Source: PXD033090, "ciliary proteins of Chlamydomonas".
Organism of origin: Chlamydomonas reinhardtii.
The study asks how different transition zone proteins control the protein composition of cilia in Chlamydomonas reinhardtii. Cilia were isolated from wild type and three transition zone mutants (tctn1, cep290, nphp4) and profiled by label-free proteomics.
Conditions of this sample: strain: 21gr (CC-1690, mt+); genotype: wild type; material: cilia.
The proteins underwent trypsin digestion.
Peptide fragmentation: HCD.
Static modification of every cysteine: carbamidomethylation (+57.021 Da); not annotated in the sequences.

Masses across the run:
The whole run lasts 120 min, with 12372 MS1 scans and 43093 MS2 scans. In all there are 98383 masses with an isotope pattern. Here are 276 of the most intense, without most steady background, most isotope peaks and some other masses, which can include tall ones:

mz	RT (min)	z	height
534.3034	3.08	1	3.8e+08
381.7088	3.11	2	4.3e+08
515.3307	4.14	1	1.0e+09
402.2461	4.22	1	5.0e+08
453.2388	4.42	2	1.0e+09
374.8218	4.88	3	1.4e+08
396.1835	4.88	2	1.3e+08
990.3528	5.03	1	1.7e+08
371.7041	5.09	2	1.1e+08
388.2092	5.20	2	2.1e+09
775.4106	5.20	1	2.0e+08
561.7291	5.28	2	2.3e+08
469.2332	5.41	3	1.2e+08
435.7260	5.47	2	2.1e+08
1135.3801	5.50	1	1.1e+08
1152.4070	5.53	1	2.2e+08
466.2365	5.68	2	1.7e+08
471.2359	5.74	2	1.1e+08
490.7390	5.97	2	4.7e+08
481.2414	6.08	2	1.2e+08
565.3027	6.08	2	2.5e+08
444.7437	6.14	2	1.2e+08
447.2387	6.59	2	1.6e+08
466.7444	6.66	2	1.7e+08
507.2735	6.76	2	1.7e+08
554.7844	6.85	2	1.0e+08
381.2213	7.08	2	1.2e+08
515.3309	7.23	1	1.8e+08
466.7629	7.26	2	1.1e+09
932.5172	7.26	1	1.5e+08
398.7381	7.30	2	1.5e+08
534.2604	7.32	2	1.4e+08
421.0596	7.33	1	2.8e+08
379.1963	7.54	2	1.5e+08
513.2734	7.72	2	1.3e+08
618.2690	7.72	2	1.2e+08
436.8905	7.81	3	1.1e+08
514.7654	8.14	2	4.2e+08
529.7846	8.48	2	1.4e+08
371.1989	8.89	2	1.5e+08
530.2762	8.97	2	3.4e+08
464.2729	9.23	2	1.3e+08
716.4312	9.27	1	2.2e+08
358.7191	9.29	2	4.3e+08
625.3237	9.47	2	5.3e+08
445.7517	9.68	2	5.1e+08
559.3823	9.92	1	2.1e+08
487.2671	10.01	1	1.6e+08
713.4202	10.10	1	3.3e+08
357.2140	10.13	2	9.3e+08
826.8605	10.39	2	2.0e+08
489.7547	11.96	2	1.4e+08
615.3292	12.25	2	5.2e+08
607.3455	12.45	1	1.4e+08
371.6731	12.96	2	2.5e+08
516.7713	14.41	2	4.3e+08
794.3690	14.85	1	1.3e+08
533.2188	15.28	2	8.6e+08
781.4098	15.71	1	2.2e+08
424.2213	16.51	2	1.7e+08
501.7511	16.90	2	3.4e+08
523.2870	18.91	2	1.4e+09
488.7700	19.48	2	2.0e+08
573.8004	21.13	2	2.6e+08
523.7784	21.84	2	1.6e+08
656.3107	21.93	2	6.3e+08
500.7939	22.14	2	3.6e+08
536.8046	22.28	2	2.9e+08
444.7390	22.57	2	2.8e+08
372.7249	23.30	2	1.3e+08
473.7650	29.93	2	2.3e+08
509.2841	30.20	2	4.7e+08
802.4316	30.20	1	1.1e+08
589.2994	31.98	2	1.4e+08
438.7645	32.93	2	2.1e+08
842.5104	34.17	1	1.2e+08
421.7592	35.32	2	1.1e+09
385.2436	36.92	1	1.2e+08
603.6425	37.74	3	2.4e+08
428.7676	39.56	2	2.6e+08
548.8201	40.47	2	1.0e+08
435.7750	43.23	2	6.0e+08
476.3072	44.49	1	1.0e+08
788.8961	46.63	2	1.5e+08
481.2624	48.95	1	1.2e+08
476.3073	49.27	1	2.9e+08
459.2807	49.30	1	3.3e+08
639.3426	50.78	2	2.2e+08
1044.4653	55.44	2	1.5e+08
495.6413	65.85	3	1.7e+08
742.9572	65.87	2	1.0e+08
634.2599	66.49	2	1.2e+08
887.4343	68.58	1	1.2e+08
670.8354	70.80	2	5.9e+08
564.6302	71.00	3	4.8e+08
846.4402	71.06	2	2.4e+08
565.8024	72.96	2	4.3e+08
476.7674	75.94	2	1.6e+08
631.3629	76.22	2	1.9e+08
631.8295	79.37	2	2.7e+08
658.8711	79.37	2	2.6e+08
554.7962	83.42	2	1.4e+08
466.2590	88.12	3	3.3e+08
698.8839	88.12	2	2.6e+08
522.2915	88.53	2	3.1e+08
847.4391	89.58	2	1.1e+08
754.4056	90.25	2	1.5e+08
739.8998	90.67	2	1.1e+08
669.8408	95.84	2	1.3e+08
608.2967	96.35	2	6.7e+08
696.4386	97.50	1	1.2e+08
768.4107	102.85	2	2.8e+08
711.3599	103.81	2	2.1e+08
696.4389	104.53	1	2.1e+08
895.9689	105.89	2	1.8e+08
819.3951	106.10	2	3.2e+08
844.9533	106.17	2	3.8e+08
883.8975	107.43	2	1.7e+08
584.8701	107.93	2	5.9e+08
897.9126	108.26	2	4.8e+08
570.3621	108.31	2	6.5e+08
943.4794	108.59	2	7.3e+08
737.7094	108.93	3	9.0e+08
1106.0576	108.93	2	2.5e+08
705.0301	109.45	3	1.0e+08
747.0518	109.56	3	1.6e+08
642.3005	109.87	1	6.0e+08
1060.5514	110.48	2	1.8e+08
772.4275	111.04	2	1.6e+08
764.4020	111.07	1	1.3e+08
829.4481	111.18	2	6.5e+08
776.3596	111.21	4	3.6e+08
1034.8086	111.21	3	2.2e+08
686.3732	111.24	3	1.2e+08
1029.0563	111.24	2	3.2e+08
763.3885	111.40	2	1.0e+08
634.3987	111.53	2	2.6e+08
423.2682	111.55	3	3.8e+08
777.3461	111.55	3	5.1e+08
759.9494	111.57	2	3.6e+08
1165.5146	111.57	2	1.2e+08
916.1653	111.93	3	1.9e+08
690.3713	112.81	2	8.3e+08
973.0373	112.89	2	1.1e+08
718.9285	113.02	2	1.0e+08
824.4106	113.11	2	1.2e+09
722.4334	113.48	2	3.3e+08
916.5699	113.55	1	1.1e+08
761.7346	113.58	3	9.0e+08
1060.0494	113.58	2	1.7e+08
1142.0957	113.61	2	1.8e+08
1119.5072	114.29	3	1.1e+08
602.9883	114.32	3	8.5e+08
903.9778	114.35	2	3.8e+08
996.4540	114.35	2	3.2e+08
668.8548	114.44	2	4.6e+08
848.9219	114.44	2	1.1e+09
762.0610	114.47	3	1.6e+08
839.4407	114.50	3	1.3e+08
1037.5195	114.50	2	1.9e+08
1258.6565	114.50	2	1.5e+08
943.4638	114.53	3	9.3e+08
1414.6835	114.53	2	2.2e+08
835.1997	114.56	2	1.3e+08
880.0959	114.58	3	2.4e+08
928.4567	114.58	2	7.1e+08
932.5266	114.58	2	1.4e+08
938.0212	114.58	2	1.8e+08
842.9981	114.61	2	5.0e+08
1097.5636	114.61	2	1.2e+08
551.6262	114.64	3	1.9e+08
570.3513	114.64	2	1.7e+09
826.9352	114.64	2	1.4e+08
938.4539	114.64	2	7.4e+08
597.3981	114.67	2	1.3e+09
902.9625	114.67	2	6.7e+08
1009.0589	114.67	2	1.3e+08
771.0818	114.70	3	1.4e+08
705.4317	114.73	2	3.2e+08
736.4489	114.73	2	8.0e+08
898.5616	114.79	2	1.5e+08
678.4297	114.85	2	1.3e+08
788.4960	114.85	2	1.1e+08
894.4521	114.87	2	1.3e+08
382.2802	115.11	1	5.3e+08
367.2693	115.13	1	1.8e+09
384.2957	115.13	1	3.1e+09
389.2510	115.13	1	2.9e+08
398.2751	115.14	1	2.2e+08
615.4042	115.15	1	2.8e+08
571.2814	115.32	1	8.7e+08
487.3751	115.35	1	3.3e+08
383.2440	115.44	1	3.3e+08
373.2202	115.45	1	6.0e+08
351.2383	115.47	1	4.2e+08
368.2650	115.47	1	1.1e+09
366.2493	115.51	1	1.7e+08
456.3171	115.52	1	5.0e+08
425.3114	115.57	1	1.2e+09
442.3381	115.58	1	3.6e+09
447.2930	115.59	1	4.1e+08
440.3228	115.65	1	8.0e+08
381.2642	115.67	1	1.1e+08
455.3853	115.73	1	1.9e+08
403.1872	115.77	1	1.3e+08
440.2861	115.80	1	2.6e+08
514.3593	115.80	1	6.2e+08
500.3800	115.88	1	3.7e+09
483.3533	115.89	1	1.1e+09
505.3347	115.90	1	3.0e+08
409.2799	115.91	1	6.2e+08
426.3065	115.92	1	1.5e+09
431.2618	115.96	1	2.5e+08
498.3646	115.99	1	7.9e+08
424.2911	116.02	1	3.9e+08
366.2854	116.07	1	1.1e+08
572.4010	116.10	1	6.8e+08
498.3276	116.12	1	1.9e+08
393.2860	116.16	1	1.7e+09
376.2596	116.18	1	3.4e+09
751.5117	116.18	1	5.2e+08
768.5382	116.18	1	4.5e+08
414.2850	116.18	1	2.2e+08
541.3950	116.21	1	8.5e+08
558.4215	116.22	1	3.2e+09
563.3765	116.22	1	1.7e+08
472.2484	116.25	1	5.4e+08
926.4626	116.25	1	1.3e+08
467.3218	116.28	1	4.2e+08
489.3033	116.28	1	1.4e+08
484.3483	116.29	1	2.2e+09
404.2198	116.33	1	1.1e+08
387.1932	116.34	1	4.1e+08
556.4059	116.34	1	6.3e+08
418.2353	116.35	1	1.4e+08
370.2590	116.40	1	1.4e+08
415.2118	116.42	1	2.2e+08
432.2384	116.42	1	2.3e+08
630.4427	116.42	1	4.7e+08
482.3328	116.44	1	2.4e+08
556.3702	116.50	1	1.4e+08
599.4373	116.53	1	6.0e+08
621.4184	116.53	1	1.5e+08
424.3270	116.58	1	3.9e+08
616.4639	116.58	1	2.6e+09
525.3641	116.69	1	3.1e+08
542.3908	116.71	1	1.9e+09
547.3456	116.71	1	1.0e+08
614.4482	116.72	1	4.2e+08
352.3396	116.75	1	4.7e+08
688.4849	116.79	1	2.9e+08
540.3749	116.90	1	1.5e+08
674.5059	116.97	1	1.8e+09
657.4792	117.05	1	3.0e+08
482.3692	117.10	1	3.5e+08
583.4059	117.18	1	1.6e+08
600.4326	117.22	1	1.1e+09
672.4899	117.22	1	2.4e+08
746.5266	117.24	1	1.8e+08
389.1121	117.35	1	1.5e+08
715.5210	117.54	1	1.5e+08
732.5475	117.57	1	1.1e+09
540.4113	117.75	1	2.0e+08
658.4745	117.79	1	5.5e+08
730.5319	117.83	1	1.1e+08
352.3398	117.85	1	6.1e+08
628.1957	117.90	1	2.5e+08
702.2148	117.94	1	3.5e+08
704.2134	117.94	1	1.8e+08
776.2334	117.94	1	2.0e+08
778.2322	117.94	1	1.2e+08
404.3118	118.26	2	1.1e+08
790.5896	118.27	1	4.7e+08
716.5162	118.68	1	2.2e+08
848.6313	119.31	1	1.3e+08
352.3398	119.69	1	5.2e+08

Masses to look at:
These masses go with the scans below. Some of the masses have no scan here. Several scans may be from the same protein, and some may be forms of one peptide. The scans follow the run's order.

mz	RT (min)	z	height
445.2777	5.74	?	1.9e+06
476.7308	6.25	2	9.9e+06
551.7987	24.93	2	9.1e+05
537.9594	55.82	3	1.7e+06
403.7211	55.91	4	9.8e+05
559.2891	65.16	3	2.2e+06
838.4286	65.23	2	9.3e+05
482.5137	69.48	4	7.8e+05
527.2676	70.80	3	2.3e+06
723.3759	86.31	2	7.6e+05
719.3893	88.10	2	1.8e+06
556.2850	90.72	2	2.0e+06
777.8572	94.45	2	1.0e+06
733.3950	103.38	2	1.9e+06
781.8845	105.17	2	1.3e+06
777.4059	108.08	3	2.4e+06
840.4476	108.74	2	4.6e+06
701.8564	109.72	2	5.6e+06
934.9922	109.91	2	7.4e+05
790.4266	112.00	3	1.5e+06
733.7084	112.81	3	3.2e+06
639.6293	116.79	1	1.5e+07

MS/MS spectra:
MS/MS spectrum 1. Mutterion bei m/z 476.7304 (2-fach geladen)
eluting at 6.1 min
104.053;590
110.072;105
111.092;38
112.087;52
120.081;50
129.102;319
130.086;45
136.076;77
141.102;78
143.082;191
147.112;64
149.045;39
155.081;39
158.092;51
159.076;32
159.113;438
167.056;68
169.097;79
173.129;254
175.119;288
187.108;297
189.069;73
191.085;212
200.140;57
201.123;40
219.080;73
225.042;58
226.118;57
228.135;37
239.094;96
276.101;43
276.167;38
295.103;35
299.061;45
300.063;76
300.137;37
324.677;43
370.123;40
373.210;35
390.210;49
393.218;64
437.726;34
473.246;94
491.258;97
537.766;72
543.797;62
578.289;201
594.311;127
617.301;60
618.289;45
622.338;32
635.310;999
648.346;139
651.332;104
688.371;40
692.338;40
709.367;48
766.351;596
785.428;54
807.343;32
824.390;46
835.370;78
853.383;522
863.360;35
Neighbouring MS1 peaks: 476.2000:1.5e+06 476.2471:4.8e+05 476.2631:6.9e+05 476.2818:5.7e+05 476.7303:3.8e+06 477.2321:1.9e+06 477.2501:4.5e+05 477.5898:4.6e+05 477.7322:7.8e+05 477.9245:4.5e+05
Sequence: VSMGSTNTR
Assignment confidence: 0.99
Could also be: none in contention
Annotation: y1 175.119; y2 276.167; y3 390.210; y4 491.258; y5 578.289; y6 635.310; y7 766.351; y8 853.383; b2 187.108; y1-NH3 158.092; y4-H2O 473.246; y6-H2O 617.301; y6-NH3 618.289; y8-H2O 835.370; b2-H2O 169.097; b3-H2O 300.137; a2 159.113; internal MG 189.069; internal SM-CO 191.085; internal SM 219.080; internal SMG 276.101; immonium M 104.053; immonium R-NH3 112.087

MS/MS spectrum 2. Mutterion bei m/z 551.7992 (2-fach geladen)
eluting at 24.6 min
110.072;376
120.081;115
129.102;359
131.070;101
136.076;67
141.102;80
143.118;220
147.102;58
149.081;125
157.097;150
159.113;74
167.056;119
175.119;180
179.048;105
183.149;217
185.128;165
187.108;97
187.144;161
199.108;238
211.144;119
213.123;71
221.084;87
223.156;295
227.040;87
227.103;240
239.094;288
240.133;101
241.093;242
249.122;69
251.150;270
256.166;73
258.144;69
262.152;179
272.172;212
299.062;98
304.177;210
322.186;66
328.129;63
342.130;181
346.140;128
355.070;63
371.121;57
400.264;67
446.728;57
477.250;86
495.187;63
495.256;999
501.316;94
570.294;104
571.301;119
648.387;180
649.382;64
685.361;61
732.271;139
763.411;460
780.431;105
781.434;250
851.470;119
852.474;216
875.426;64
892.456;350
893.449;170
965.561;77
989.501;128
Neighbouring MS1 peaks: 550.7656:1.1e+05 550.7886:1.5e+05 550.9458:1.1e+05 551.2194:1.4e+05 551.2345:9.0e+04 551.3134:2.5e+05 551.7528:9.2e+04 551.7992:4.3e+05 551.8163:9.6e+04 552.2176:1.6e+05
Sequence: LPEDFTKPR
Assignment confidence: 0.99
Could also be: none in contention
Annotation: y1 175.119; y2 272.172; y3 400.264; y4 501.316; y5 648.387; y6 763.411; y7 892.456; y7++ 446.728; y8 989.501; y8++ 495.256; b2 211.144; y7-NH3 875.426; a2 183.149; internal PED 342.130; immonium F 120.081

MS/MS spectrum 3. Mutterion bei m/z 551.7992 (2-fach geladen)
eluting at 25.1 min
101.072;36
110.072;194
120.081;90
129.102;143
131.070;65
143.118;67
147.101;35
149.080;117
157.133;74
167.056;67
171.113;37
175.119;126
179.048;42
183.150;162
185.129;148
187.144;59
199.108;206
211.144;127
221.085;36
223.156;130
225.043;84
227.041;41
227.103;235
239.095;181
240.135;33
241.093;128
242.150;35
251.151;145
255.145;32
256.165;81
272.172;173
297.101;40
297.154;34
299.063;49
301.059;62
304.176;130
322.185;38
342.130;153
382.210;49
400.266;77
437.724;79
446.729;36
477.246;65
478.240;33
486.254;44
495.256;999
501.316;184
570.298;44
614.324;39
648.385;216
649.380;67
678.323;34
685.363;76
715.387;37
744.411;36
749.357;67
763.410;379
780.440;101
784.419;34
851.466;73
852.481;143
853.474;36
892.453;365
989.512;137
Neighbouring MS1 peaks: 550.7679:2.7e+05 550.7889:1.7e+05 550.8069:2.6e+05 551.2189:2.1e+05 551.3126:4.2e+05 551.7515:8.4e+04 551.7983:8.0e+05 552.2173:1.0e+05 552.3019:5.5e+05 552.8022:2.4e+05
The same precursor as scan 2. Shared peaks include that scan's y3, y4, y5, y6, y7, y7++, y8 and y8++.
Sequence: LPEDFTKPR
Assignment confidence: 0.99
Could also be: none in contention
Annotation: y1 175.119; y2 272.172; y3 400.266; y4 501.316; y5 648.385; y6 763.410; y6++ 382.210; y7 892.453; y7++ 446.729; y8 989.512; y8++ 495.256; b2 211.144; y2-NH3 255.145; y7-H2O++ 437.724; y8-H2O++ 486.254; a2 183.150; internal PE-CO 199.108; internal PE 227.103; internal PED 342.130; immonium F 120.081

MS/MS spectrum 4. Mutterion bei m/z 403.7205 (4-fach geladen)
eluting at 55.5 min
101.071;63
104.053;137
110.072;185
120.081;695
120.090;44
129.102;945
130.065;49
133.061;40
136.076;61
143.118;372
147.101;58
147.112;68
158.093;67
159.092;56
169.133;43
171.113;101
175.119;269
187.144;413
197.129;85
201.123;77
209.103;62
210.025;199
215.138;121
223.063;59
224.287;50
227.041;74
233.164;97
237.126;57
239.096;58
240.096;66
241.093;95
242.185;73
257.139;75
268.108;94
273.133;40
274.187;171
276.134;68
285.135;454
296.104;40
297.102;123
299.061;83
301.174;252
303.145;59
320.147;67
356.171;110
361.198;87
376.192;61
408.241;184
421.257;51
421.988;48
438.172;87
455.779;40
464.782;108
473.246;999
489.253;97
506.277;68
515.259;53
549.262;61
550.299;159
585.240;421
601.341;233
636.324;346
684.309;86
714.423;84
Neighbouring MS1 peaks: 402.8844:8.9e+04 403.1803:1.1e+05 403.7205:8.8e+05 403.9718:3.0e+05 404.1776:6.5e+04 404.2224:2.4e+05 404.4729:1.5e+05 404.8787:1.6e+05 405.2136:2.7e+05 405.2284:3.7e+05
Sequence: FHANDVLTIKPSGGR
Assignment confidence: 0.99
Could also be: none in contention
Annotation: y1 175.119; y4 376.192; y5 473.246; y5++ 237.126; y6 601.341; y6++ 301.174; y7 714.423; y8++ 408.241; y9++ 464.782; b2 285.135; b3 356.171; b5 585.240; b6 684.309; y1-NH3 158.093; y9-H2O++ 455.779; a2 257.139; internal LT-CO 187.144; internal LT-H2O 197.129; internal HA 209.103; internal LT 215.138; internal IK 242.185; internal HAND 438.172; immonium H 110.072; immonium F 120.081

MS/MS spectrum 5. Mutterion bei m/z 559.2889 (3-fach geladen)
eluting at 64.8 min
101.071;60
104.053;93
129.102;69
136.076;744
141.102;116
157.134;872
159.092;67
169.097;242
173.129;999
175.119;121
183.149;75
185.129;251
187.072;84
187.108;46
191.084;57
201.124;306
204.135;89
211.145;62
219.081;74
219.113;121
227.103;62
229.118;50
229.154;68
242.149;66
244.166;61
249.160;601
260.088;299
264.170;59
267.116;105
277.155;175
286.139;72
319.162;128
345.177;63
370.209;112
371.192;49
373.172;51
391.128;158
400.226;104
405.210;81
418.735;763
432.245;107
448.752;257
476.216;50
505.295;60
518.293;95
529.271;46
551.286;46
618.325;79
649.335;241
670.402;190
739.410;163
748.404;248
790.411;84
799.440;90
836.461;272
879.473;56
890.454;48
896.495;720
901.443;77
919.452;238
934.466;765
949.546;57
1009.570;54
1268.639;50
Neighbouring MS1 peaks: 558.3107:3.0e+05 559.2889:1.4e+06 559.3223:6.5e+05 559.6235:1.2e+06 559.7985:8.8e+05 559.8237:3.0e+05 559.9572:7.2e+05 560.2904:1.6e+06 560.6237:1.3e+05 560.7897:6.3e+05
Sequence: IYMSGDLPEGNVRPK
Assignment confidence: 0.99
Could also be: none in contention
Annotation: y2 244.166; y6 670.402; y7 799.440; y7++ 400.226; y8 896.495; y8++ 448.752; y9 1009.570; y9++ 505.295; y12 1268.639; b2 277.155; y1-H2O 129.102; y8-NH3 879.473; a2 249.160; internal SGD 260.088; internal GDL 286.139; internal SGDL 373.172; internal MSGD 391.128; immonium M 104.053; immonium Y 136.076

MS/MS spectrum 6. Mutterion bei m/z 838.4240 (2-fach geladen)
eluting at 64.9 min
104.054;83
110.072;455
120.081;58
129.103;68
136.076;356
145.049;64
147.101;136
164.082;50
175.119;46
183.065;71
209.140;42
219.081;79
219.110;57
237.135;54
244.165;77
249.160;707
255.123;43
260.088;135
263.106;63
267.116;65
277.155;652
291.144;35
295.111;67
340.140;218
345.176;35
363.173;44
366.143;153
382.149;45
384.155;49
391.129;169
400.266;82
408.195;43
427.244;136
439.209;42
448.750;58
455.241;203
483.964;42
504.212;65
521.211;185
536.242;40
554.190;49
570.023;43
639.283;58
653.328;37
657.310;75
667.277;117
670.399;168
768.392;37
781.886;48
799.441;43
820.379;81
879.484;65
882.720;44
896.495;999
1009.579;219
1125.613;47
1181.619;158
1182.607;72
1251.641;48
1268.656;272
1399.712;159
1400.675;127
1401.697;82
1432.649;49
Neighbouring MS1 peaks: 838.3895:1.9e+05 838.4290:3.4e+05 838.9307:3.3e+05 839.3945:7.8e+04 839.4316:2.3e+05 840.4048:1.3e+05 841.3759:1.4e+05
The same neutral mass as scan 5, in a different charge state and at about the same time. Recurring here: scan 5's b2, y2, y6, y7, y8, y8++, y9 and y12.
Sequence: IYMSGDLPEGNVRPK
Assignment confidence: 0.90
Could also be: none in contention
Annotation: y2 244.165; y3 400.266; y6 670.399; y7 799.441; y8 896.495; y8++ 448.750; y9 1009.579; y11 1181.619; y12 1268.656; y13 1399.712; y14++ 781.886; b2 277.155; b3 408.195; b6 667.277; y1-H2O 129.103; y12-NH3 1251.641; a2 249.160; a6 639.283; internal MS 219.081; internal SGD 260.088; internal YM-CO 267.116; internal YM 295.111; internal MSGD 391.129; internal GNVR 427.244; immonium M 104.054; immonium Y 136.076

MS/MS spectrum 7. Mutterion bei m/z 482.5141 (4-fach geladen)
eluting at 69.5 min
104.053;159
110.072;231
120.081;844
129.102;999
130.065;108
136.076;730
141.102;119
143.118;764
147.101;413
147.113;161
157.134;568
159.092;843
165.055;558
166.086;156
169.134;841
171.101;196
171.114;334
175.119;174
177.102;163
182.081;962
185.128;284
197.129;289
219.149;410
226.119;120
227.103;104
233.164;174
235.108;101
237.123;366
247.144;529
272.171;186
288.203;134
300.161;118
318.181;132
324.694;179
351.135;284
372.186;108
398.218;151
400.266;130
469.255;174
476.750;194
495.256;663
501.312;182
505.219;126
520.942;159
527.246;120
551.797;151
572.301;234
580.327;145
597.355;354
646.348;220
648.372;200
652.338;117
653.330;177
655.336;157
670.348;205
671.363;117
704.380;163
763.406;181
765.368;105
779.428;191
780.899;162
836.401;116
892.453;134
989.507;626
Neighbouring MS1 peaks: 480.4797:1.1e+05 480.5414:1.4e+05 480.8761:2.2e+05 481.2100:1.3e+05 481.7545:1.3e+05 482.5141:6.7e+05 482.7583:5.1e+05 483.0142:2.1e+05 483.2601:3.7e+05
Compared with scan 2, the neutral mass is about 824.44 Da heavier. Shared peaks include scan 2's y2, y3, y4, y5, y6, y7, y8 and y8++.
Sequence: VAPVGGTDKLPEDFTKPR
Assignment confidence: 0.99
Could also be: none in contention
Annotation: y1 175.119; y2 272.171; y3 400.266; y4 501.312; y5 648.372; y5++ 324.694; y6 763.406; y7 892.453; y8 989.507; y8++ 495.256; y9++ 551.797; y14++ 780.899; y14+++ 520.942; b2 171.114; a2 143.118; internal PVGGTD 527.246; immonium F 120.081

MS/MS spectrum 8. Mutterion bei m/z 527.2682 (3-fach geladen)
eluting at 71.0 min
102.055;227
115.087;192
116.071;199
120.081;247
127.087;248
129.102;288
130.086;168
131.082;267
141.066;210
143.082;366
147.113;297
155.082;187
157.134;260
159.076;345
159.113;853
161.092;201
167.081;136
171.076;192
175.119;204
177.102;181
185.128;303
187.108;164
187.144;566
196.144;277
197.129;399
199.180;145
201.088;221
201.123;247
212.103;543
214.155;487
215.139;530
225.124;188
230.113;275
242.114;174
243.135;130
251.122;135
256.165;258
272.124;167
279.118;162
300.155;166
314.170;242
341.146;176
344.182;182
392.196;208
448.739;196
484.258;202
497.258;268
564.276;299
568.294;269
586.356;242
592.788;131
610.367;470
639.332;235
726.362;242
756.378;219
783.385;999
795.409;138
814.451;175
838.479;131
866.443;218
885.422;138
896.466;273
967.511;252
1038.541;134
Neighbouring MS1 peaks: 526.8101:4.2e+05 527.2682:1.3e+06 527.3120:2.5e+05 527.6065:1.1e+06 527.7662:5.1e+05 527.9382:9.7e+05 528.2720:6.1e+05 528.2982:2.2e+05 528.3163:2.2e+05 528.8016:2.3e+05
Sequence: QLGPADLEGTHQWK
Assignment confidence: 0.90
Could also be: none in contention
Annotation: y1 147.113; y6 756.378; y7 885.422; y10++ 592.788; y13++ 726.362; y1-H2O 129.102; y1-NH3 130.086; b2-NH3 225.124; b6-H2O 564.276; a2 214.155; immonium E 102.055
Likely co-fragmented peptide: ASAAELAALGSAAGHAGR/3 at m/z 527.61, with b2 159.076; y1 175.119; b3 230.113; y5 497.258; y6 568.294; y7 639.332; y9 783.385; y10 896.466; y11 967.511; y12 1038.541

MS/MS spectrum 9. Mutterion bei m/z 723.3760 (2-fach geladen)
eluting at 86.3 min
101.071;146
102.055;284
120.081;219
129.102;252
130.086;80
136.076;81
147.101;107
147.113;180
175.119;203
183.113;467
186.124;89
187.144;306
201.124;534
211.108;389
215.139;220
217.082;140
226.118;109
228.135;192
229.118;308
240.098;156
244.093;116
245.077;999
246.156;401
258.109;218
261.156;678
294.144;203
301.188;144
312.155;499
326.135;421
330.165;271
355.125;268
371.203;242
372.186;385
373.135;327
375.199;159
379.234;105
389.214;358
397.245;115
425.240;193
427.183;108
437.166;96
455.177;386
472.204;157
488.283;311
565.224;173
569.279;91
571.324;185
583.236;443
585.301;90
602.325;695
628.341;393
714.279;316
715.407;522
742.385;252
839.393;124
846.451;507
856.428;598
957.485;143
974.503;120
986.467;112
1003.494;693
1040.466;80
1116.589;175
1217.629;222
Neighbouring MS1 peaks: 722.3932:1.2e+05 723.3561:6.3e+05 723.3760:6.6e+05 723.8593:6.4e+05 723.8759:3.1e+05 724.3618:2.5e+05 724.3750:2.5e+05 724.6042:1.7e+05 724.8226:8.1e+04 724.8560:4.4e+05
Sequence: EVTLFNNGPVEAR
Assignment confidence: 0.99
Could also be: none in contention
Annotation: y1 175.119; y2 246.156; y3 375.199; y5 571.324; y6 628.341; y7 742.385; y8 856.428; y9 1003.494; y10 1116.589; y11 1217.629; b2 229.118; b3 330.165; y9-NH3 986.467; b2-H2O 211.108; b3-H2O 312.155; b4-H2O 425.240; a1 102.055; a2 201.124; immonium F 120.081

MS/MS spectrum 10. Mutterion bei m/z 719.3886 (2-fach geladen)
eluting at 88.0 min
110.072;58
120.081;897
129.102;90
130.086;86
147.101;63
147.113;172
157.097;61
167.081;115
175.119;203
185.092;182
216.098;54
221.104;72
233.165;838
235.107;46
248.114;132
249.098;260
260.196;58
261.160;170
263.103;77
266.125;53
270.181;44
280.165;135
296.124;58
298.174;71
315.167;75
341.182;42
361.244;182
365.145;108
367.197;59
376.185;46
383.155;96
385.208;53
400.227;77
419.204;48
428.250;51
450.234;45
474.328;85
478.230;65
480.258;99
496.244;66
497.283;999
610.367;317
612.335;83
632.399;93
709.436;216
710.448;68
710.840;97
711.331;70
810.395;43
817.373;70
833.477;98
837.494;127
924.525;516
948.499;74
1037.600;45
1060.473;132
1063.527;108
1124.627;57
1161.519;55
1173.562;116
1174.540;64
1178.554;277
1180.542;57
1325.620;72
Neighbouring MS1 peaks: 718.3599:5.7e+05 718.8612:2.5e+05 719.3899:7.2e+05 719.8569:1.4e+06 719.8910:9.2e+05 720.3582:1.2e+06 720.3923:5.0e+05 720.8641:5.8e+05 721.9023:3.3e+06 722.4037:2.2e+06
Sequence: ESPSISQVIPPGAR
Assignment confidence: 0.99
Could also be: none in contention
Annotation: y1 175.119; y4 400.227; y5 497.283; y6 610.367; y7 709.436; y8 837.494; y9 924.525; y5-NH3 480.258; b3-H2O 296.124; b4-H2O 383.155; b5-H2O 496.244; b7-H2O 711.331; b8-H2O 810.395; internal PSI-H2O 280.165; internal PSI 298.174; internal SQV 315.167; internal SPSI 385.208; internal ISQV 428.250; internal PSISQV 612.335

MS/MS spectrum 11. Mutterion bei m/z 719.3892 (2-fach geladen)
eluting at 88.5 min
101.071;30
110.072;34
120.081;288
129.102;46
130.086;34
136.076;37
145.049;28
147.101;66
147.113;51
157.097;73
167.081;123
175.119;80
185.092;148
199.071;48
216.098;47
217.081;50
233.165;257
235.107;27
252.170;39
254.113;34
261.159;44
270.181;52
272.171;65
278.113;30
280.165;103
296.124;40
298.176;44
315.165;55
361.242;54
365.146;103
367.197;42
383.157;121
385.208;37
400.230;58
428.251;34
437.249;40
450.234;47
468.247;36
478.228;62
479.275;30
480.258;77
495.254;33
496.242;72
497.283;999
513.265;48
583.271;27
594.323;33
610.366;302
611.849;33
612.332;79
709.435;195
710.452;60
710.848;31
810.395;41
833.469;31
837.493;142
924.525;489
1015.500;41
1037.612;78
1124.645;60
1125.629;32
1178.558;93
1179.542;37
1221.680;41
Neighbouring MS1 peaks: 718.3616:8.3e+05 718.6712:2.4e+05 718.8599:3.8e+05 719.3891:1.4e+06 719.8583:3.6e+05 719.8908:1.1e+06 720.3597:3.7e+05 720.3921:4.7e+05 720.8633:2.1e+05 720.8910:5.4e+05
Same precursor as scan 10. The peaks in common include that scan's y1, y4, y5, y6, y7, y8 and y9.
Sequence: ESPSISQVIPPGAR
Assignment confidence: 0.99
Could also be: none in contention
Annotation: y1 175.119; y4 400.230; y5 497.283; y6 610.366; y7 709.435; y8 837.493; y9 924.525; y10 1037.612; y11 1124.645; b2 217.081; y5-NH3 480.258; b2-H2O 199.071; b3-H2O 296.124; b4-H2O 383.157; b5-H2O 496.242; b6-H2O 583.271; b8-H2O 810.395; internal SP-CO 157.097; internal SP-H2O 167.081; internal SP 185.092; internal SQ 216.098; internal PSI-H2O 280.165; internal PSI 298.176; internal SQV 315.165; internal SPSI 385.208; internal ISQV 428.251; internal PSISQ 513.265; internal PSISQV 612.332; immonium Q 101.071

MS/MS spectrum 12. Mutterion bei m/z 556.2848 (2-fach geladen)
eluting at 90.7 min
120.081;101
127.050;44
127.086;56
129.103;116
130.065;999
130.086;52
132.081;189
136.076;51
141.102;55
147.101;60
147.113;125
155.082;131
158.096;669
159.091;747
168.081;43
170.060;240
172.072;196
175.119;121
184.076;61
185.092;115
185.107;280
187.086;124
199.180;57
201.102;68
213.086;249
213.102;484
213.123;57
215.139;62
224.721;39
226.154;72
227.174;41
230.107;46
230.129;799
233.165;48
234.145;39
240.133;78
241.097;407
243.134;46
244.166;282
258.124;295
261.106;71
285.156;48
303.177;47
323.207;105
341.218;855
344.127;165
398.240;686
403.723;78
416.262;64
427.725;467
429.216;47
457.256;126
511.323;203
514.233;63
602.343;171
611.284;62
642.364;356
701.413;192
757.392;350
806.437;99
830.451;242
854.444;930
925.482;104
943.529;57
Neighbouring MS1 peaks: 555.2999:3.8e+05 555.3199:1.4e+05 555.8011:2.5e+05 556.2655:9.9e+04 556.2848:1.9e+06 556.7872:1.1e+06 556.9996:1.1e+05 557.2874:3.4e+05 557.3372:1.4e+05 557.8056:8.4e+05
Sequence: WAPDMLGPPK
Assignment confidence: 0.99
Could also be: none in contention
Annotation: y1 147.113; y2 244.166; y3 341.218; y4 398.240; y5 511.323; y6 642.364; y7 757.392; y8 854.444; y8++ 427.725; y9 925.482; b2 258.124; y1-H2O 129.103; y1-NH3 130.086; y2-H2O 226.154; y3-H2O 323.207; a2 230.129; internal GP-CO 127.086; internal GP 155.082; internal PD-CO 185.092; internal PD 213.086; internal PDM 344.127; internal PDMLG 514.233; internal PDMLGP 611.284; immonium W 159.091

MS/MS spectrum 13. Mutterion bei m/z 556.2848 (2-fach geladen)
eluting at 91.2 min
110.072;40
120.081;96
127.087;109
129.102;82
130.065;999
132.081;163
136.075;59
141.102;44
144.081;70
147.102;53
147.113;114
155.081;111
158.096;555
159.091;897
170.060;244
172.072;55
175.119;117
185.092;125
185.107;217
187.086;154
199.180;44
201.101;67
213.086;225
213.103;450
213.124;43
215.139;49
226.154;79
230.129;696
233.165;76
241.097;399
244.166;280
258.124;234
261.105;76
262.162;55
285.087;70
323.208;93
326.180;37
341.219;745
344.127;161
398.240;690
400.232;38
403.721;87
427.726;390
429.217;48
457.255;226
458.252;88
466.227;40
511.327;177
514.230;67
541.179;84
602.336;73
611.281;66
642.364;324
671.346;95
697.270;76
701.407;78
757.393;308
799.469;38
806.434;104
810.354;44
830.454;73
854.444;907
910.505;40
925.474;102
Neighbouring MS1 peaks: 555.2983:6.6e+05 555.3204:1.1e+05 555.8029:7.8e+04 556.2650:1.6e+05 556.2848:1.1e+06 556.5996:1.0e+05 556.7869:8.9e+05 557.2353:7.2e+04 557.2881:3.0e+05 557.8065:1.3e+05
The same precursor as scan 12. The peaks in common include that scan's y3, y4, y5, y6, y7, y8, y8++ and y9.
Sequence: WAPDMLGPPK
Assignment confidence: 0.99
Could also be: none in contention
Annotation: y1 147.113; y2 244.166; y3 341.219; y4 398.240; y5 511.327; y6 642.364; y7 757.393; y8 854.444; y8++ 427.726; y9 925.474; b2 258.124; y1-H2O 129.102; y2-H2O 226.154; y3-H2O 323.208; a2 230.129; internal GP-CO 127.087; internal GP 155.081; internal PD-CO 185.092; internal PD 213.086; internal PDM 344.127; internal PDMLG 514.230; immonium W 159.091

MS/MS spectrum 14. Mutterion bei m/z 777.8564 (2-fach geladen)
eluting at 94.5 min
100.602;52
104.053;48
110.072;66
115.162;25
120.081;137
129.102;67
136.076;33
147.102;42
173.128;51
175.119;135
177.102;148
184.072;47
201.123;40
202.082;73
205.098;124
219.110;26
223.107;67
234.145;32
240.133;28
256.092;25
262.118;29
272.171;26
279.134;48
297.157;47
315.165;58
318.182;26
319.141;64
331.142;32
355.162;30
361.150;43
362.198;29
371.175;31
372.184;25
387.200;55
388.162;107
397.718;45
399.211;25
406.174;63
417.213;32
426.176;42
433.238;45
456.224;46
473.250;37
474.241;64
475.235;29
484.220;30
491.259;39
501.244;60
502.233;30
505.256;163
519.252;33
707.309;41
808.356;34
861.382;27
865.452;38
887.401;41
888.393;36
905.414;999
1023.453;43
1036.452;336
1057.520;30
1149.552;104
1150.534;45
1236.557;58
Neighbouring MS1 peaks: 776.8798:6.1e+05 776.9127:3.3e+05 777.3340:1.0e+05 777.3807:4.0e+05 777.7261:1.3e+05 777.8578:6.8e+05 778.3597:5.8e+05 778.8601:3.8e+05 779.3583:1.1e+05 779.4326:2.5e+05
Sequence: GFNSLMPTSDQAMR
Assignment confidence: 0.99
Could also be: none in contention
Annotation: y1 175.119; y4 505.256; y6 707.309; y7 808.356; y8 905.414; y9 1036.452; y10 1149.552; y11 1236.557; b2 205.098; b3 319.141; b4 406.174; b5 519.252; y8-H2O 887.401; y8-NH3 888.393; b4-H2O 388.162; b5-H2O 501.244; b5-NH3 502.233; a2 177.102; a5 491.259; internal SL-CO 173.128; internal NS-H2O 184.072; internal SL 201.123; internal NS 202.082; internal FN 262.118; internal NSL-H2O 297.157; internal NSL 315.165; internal QAM 331.142; immonium M 104.053; immonium F 120.081

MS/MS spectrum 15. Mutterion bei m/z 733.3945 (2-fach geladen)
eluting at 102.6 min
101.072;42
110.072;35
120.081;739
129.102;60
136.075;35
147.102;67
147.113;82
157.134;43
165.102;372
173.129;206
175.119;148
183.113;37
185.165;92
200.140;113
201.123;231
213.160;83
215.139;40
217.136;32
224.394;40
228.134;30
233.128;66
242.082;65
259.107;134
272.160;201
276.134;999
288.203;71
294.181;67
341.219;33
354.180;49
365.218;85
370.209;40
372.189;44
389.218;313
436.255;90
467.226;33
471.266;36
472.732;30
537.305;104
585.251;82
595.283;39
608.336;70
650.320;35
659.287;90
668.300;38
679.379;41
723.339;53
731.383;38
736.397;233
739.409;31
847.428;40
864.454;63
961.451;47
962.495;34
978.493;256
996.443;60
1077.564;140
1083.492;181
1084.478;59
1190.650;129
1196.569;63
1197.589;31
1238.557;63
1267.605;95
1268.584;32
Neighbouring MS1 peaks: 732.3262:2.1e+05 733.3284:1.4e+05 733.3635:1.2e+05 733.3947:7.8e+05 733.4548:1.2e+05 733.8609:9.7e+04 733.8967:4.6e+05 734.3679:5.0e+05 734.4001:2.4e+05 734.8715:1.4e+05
Sequence: FQLVNQGAATAAFK
Assignment confidence: 0.99
Could also be: none in contention
Annotation: y1 147.113; y2 294.181; y3 365.218; y4 436.255; y5 537.305; y6 608.336; y7 679.379; y8 736.397; y9 864.454; y10 978.493; y11 1077.564; y12 1190.650; b2 276.134; b3 389.218; y1-H2O 129.102; y9-NH3 847.428; b2-NH3 259.107; b3-NH3 372.189; b4-NH3 471.266; internal LV-CO 185.165; internal LV 213.160; internal QLV 341.219; immonium Q 101.072; immonium F 120.081

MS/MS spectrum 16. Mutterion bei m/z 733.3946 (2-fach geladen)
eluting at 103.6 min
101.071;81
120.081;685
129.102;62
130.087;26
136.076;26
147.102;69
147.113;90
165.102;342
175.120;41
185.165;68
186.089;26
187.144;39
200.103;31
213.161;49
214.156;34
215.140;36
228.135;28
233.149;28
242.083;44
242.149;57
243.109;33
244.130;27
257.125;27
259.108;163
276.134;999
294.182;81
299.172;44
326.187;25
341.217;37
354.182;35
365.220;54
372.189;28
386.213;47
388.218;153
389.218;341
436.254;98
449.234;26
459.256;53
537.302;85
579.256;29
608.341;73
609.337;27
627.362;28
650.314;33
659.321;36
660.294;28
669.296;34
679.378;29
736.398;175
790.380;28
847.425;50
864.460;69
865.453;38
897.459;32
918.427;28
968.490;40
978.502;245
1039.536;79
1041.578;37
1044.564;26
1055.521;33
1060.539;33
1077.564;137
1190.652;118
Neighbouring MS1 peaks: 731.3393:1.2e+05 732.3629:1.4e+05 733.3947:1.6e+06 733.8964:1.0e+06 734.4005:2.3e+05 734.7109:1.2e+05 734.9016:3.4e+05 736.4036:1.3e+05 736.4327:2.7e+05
The same precursor as scan 15. The peaks in common include that scan's y5, y6, y7, y8, y9, y10, y11 and y12.
Sequence: FQLVNQGAATAAFK
Assignment confidence: 0.99
Could also be: none in contention
Annotation: y1 147.113; y2 294.182; y3 365.220; y4 436.254; y5 537.302; y6 608.341; y7 679.378; y8 736.398; y9 864.460; y10 978.502; y11 1077.564; y12 1190.652; b2 276.134; b3 389.218; y1-H2O 129.102; y1-NH3 130.087; y9-NH3 847.425; y11-NH3 1060.539; b2-NH3 259.108; b3-NH3 372.189; internal LV-CO 185.165; internal QG 186.089; internal GAA 200.103; internal LV 213.161; internal QL-CO 214.156; internal QL 242.149; internal NQ 243.109; internal AAT 244.130; internal QGA 257.125; internal QLV 341.217; immonium Q 101.071; immonium F 120.081

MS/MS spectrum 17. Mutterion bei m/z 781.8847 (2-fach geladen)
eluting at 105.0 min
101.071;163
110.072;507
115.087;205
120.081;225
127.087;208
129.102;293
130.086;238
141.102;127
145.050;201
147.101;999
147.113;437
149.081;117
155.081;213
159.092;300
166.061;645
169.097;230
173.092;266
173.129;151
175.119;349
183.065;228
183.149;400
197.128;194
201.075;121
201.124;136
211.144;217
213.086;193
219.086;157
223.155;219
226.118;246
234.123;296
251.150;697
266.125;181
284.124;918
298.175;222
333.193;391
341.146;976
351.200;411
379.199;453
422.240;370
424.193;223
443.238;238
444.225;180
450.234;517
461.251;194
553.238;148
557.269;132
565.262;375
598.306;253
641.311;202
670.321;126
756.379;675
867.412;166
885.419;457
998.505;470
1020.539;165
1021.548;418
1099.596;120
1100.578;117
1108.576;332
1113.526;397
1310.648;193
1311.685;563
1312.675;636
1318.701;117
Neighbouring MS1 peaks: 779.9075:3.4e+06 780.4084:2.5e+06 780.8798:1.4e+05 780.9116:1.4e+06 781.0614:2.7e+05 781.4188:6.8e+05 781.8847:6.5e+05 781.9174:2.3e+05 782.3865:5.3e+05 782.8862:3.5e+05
Relative to scan 8, the neutral mass is about 17.03 Da lighter. The peaks in common include that scan's y1, y6 and y7.
Sequence: (-17.03)-QLGPADLEGTHQWK
Assignment confidence: 0.99
Could also be: none in contention
Annotation: y1 147.113; y2 333.193; y3 461.251; y4 598.306; y6 756.379; y7 885.419; y8 998.505; y9 1113.526; y9++ 557.269; y11++ 641.311; b4 379.199; b5 450.234; b6 565.262; y1-H2O 129.102; y1-NH3 130.086; y3-H2O 443.238; y3-NH3 444.225; y7-H2O 867.412; a2 197.128; a4 351.200; a5 422.240; internal GPA 226.118; internal PAD 284.124; internal GPAD 341.146; internal GTHQ 424.193; immonium Q 101.071; immonium H 110.072; immonium W 159.092

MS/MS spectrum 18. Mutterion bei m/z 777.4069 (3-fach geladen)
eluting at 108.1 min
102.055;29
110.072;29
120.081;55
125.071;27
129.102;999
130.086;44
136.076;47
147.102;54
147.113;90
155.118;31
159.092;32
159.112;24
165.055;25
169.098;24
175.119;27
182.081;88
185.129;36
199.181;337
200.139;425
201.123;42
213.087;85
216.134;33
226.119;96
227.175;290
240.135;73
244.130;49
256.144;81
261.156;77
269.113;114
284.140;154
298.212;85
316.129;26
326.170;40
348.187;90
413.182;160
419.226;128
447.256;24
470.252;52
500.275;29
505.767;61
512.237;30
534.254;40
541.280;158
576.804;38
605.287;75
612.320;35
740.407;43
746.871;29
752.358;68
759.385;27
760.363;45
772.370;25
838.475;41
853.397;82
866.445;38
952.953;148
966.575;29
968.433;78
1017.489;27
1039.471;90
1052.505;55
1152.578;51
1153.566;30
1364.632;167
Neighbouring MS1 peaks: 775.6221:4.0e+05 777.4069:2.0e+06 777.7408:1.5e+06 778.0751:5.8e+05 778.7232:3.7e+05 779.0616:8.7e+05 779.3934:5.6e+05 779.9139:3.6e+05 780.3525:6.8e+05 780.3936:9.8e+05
Sequence: LLAKPWEKPDLADTFADASNK
Assignment confidence: 0.99
Could also be: none in contention
Annotation: y1 147.113; y2 261.156; y3 348.187; y4 419.226; y5 534.254; y6 605.287; y7 752.358; y8 853.397; y9 968.433; y10 1039.471; y13 1364.632; y14++ 746.871; y17++ 952.953; b2 227.175; b3 298.212; b7 838.475; b8 966.575; y1-H2O 129.102; y1-NH3 130.086; y2-NH3 244.130; a2 199.181; internal PDL 326.170; internal PWE 413.182; internal PDLAD 512.237; internal KPWE 541.280; immonium E 102.055; immonium F 120.081; immonium W 159.092

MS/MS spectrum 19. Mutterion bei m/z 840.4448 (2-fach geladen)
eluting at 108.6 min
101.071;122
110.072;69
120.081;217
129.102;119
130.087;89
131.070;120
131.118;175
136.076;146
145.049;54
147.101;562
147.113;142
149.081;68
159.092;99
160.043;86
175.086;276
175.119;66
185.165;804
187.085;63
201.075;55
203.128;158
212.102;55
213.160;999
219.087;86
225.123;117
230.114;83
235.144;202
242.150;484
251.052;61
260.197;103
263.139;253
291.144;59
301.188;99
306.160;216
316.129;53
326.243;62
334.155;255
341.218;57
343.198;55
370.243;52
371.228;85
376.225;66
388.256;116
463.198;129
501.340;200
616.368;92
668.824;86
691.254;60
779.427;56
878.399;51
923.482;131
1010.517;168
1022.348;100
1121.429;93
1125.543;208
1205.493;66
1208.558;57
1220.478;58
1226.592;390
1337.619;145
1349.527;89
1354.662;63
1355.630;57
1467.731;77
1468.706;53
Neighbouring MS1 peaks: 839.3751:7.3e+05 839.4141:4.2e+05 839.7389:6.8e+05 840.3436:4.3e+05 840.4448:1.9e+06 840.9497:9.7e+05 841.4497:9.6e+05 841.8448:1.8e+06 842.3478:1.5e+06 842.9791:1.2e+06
Sequence: IVIQTDSGSYDLQIK
Assignment confidence: 0.99
Could also be: none in contention
Annotation: y1 147.113; y2 260.197; y3 388.256; y4 501.340; y5 616.368; y6 779.427; y8 923.482; y9 1010.517; y10 1125.543; y11 1226.592; y13 1467.731; b2 213.160; b3 326.243; y1-H2O 129.102; y1-NH3 130.087; y3-H2O 370.243; y3-NH3 371.228; y12-NH3 1337.619; y12-H2O++ 668.824; a2 185.165; internal QT-H2O 212.102; internal QT 230.114; internal IQ 242.150; internal VIQ 341.218; internal IQT 343.198; immonium Q 101.071; immonium Y 136.076

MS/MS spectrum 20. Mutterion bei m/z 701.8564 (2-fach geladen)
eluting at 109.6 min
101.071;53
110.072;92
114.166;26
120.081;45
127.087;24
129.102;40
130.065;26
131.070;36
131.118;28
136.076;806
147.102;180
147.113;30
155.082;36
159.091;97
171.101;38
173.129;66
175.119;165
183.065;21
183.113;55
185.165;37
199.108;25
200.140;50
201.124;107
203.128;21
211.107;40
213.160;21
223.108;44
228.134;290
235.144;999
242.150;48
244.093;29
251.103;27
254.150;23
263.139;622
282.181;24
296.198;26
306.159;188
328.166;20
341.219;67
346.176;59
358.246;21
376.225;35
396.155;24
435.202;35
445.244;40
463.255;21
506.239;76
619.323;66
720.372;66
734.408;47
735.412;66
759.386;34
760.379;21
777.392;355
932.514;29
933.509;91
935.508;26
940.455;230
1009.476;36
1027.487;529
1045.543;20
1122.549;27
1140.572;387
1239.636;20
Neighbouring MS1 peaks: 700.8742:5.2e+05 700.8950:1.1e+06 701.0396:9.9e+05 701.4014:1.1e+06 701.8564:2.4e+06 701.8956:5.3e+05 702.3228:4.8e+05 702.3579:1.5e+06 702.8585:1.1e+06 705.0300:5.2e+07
Sequence: YVISYGTLAEMR
Assignment confidence: 0.99
Could also be: none in contention
Annotation: y1 175.119; y2 306.159; y3 435.202; y4 506.239; y5 619.323; y6 720.372; y7 777.392; y8 940.455; y9 1027.487; y10 1140.572; y11 1239.636; b2 263.139; b3 376.225; b4 463.255; y7-H2O 759.386; y9-H2O 1009.476; b4-H2O 445.244; a2 235.144; internal IS-CO 173.129; internal IS-H2O 183.113; internal VI-CO 185.165; internal IS 201.124; internal VI 213.160; internal SY-CO 223.108; internal SY 251.103; immonium Y 136.076

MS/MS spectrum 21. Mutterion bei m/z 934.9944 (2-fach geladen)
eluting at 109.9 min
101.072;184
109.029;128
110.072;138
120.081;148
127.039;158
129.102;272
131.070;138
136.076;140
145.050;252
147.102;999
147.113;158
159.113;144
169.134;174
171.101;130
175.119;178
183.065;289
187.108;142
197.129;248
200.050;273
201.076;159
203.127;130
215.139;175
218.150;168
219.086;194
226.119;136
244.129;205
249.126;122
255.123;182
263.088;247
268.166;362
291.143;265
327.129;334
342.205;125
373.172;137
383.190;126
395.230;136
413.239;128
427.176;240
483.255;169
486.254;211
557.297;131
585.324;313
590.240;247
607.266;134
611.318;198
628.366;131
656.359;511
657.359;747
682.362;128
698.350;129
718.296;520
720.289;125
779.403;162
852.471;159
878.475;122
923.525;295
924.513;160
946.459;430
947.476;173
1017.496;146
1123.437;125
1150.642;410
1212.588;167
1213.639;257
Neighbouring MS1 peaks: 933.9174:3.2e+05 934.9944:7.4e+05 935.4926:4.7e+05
Sequence: DKELVAPVAPVGTQQSVM
Assignment confidence: 0.85
Could also be: none in contention
Annotation: y2 249.126; y9 946.459; y10 1017.496; y12 1213.639; b2 244.129; b3 373.172; b4 486.254; b5 585.324; b6 656.359; b8 852.471; b9 923.525; b2-H2O 226.119; a6 628.366; internal VAP 268.166; internal ELVA 413.239; internal PVGTQ 483.255; immonium Q 101.072

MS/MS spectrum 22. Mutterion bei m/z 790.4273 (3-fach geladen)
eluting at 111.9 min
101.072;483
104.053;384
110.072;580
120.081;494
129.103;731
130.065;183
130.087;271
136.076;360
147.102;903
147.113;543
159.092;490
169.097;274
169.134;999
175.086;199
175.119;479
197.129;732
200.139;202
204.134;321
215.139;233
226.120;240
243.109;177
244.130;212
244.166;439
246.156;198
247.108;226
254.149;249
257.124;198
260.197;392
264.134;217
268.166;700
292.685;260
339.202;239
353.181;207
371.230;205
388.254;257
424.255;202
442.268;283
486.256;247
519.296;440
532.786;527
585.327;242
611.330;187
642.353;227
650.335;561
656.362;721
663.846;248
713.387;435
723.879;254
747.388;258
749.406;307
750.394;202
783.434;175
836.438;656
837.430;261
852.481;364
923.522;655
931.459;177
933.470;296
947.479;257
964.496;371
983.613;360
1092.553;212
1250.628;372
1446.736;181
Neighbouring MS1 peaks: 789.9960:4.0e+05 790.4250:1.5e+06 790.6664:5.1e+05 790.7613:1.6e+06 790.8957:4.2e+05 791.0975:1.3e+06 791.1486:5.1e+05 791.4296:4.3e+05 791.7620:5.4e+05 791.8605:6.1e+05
Against scan 21, this peptide measures about 500.29 Da heavier. The peaks in common include scan 21's b2, b4, b5, b6, b8 and b9. Shifted by that mass: scan 21's y2 to 749.406 (y6 here), y9 to 1446.736 (y13 here).
Sequence: DKELVAPVAPVGTQQSVMMQIK
Assignment confidence: 0.98
Could also be: none in contention
Annotation: y1 147.113; y2 260.197; y3 388.254; y4 519.296; y5 650.335; y6 749.406; y7 836.438; y8 964.496; y9 1092.553; y11 1250.628; y13 1446.736; y13++ 723.879; b2 244.130; b4 486.256; b5 585.327; b6 656.362; b8 852.481; b9 923.522; y1-H2O 129.103; y1-NH3 130.087; y3-NH3 371.230; y8-NH3 947.479; y14-H2O++ 750.394; b2-H2O 226.120; internal PVG 254.149; internal VAP 268.166; internal APVA 339.202; immonium Q 101.072; immonium M 104.053

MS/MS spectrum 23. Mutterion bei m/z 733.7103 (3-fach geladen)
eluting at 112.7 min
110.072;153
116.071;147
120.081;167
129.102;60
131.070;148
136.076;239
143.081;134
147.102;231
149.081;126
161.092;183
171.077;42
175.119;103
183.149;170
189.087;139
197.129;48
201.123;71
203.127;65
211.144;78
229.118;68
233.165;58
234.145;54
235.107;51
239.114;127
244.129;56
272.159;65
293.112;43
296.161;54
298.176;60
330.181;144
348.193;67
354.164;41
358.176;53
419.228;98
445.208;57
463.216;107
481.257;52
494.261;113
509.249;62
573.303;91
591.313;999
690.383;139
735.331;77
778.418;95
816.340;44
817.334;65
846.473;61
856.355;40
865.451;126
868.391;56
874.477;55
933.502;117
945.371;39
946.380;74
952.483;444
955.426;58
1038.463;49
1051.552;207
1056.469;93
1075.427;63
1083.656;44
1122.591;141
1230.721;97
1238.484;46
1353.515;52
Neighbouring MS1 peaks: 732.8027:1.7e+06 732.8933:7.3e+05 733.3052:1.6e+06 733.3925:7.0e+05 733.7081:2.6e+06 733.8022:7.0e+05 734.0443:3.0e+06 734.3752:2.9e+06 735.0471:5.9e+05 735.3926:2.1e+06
Sequence: STGDNPFHVTPLSGVVPPYSK
Assignment confidence: 0.99
Could also be: none in contention
Annotation: y2 234.145; y4 494.261; y5 591.313; y5++ 296.161; y6 690.383; y8 846.473; y9 933.502; b2 189.087; b8 856.355; b9 955.426; b10 1056.469; y1-H2O 129.102; y5-H2O 573.303; b2-H2O 171.077; b10-H2O 1038.463; a2 161.092; internal SGV 244.129; internal VTP 298.176; internal PPY 358.176; internal PPYS 445.208; internal PFHV 481.257; immonium H 110.072; immonium F 120.081; immonium Y 136.076

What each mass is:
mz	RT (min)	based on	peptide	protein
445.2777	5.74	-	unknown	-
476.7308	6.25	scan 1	VSMGSTNTR	Calponin-homology (CH) domain-containing protein (A0A2K3CP55)
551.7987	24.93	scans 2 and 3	LPEDFTKPR	Calponin-homology (CH) domain-containing protein (A0A2K3CP55)
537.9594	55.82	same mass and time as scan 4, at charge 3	FHANDVLTIKPSGGR	Calponin-homology (CH) domain-containing protein (A0A2K3CP55)
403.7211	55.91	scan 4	FHANDVLTIKPSGGR	Calponin-homology (CH) domain-containing protein (A0A2K3CP55)
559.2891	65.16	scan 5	IYMSGDLPEGNVRPK	Calponin-homology (CH) domain-containing protein (A0A2K3CP55)
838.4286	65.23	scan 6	IYMSGDLPEGNVRPK	Calponin-homology (CH) domain-containing protein (A0A2K3CP55)
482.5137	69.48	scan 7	VAPVGGTDKLPEDFTKPR	Calponin-homology (CH) domain-containing protein (A0A2K3CP55)
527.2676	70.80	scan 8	QLGPADLEGTHQWK	Calponin-homology (CH) domain-containing protein (A0A2K3CP55)
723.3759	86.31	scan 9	EVTLFNNGPVEAR	Calponin-homology (CH) domain-containing protein (A0A2K3CP55)
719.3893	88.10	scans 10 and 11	ESPSISQVIPPGAR	Calponin-homology (CH) domain-containing protein (A0A2K3CP55)
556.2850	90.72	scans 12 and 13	WAPDMLGPPK	Calponin-homology (CH) domain-containing protein (A0A2K3CP55)
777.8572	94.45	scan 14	GFNSLMPTSDQAMR	Calponin-homology (CH) domain-containing protein (A0A2K3CP55)
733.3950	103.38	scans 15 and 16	FQLVNQGAATAAFK	Calponin-homology (CH) domain-containing protein (A0A2K3CP55)
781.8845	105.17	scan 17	(-17.03)-QLGPADLEGTHQWK	Calponin-homology (CH) domain-containing protein (A0A2K3CP55)
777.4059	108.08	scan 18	LLAKPWEKPDLADTFADASNK	Calponin-homology (CH) domain-containing protein (A0A2K3CP55)
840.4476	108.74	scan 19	IVIQTDSGSYDLQIK	Calponin-homology (CH) domain-containing protein (A0A2K3CP55)
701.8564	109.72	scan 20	YVISYGTLAEMR	Calponin-homology (CH) domain-containing protein (A0A2K3CP55)
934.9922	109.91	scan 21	DKELVAPVAPVGTQQSVM	Calponin-homology (CH) domain-containing protein (A0A2K3CP55)
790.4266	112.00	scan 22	DKELVAPVAPVGTQQSVMMQIK	Calponin-homology (CH) domain-containing protein (A0A2K3CP55)
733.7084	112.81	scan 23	STGDNPFHVTPLSGVVPPYSK	Calponin-homology (CH) domain-containing protein (A0A2K3CP55)
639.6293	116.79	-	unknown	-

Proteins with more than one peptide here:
- Scans 1, 2, 3, 4, 5, 6, 7, 8, 9, 10, 11, 12, 13, 14, 15, 16, 17, 18, 19, 20, 21, 22 and 23: 17 peptides of Calponin-homology (CH) domain-containing protein (CHLRE_17g704300v5, A0A2K3CP55). These scans cover residues 87-101, 130-143, 236-260, 292-312, 329-342, 479-496, 518-538, 621-634, 670-678, 704-717, 826-835, 853-889 and 900-914 of its 2939 residues.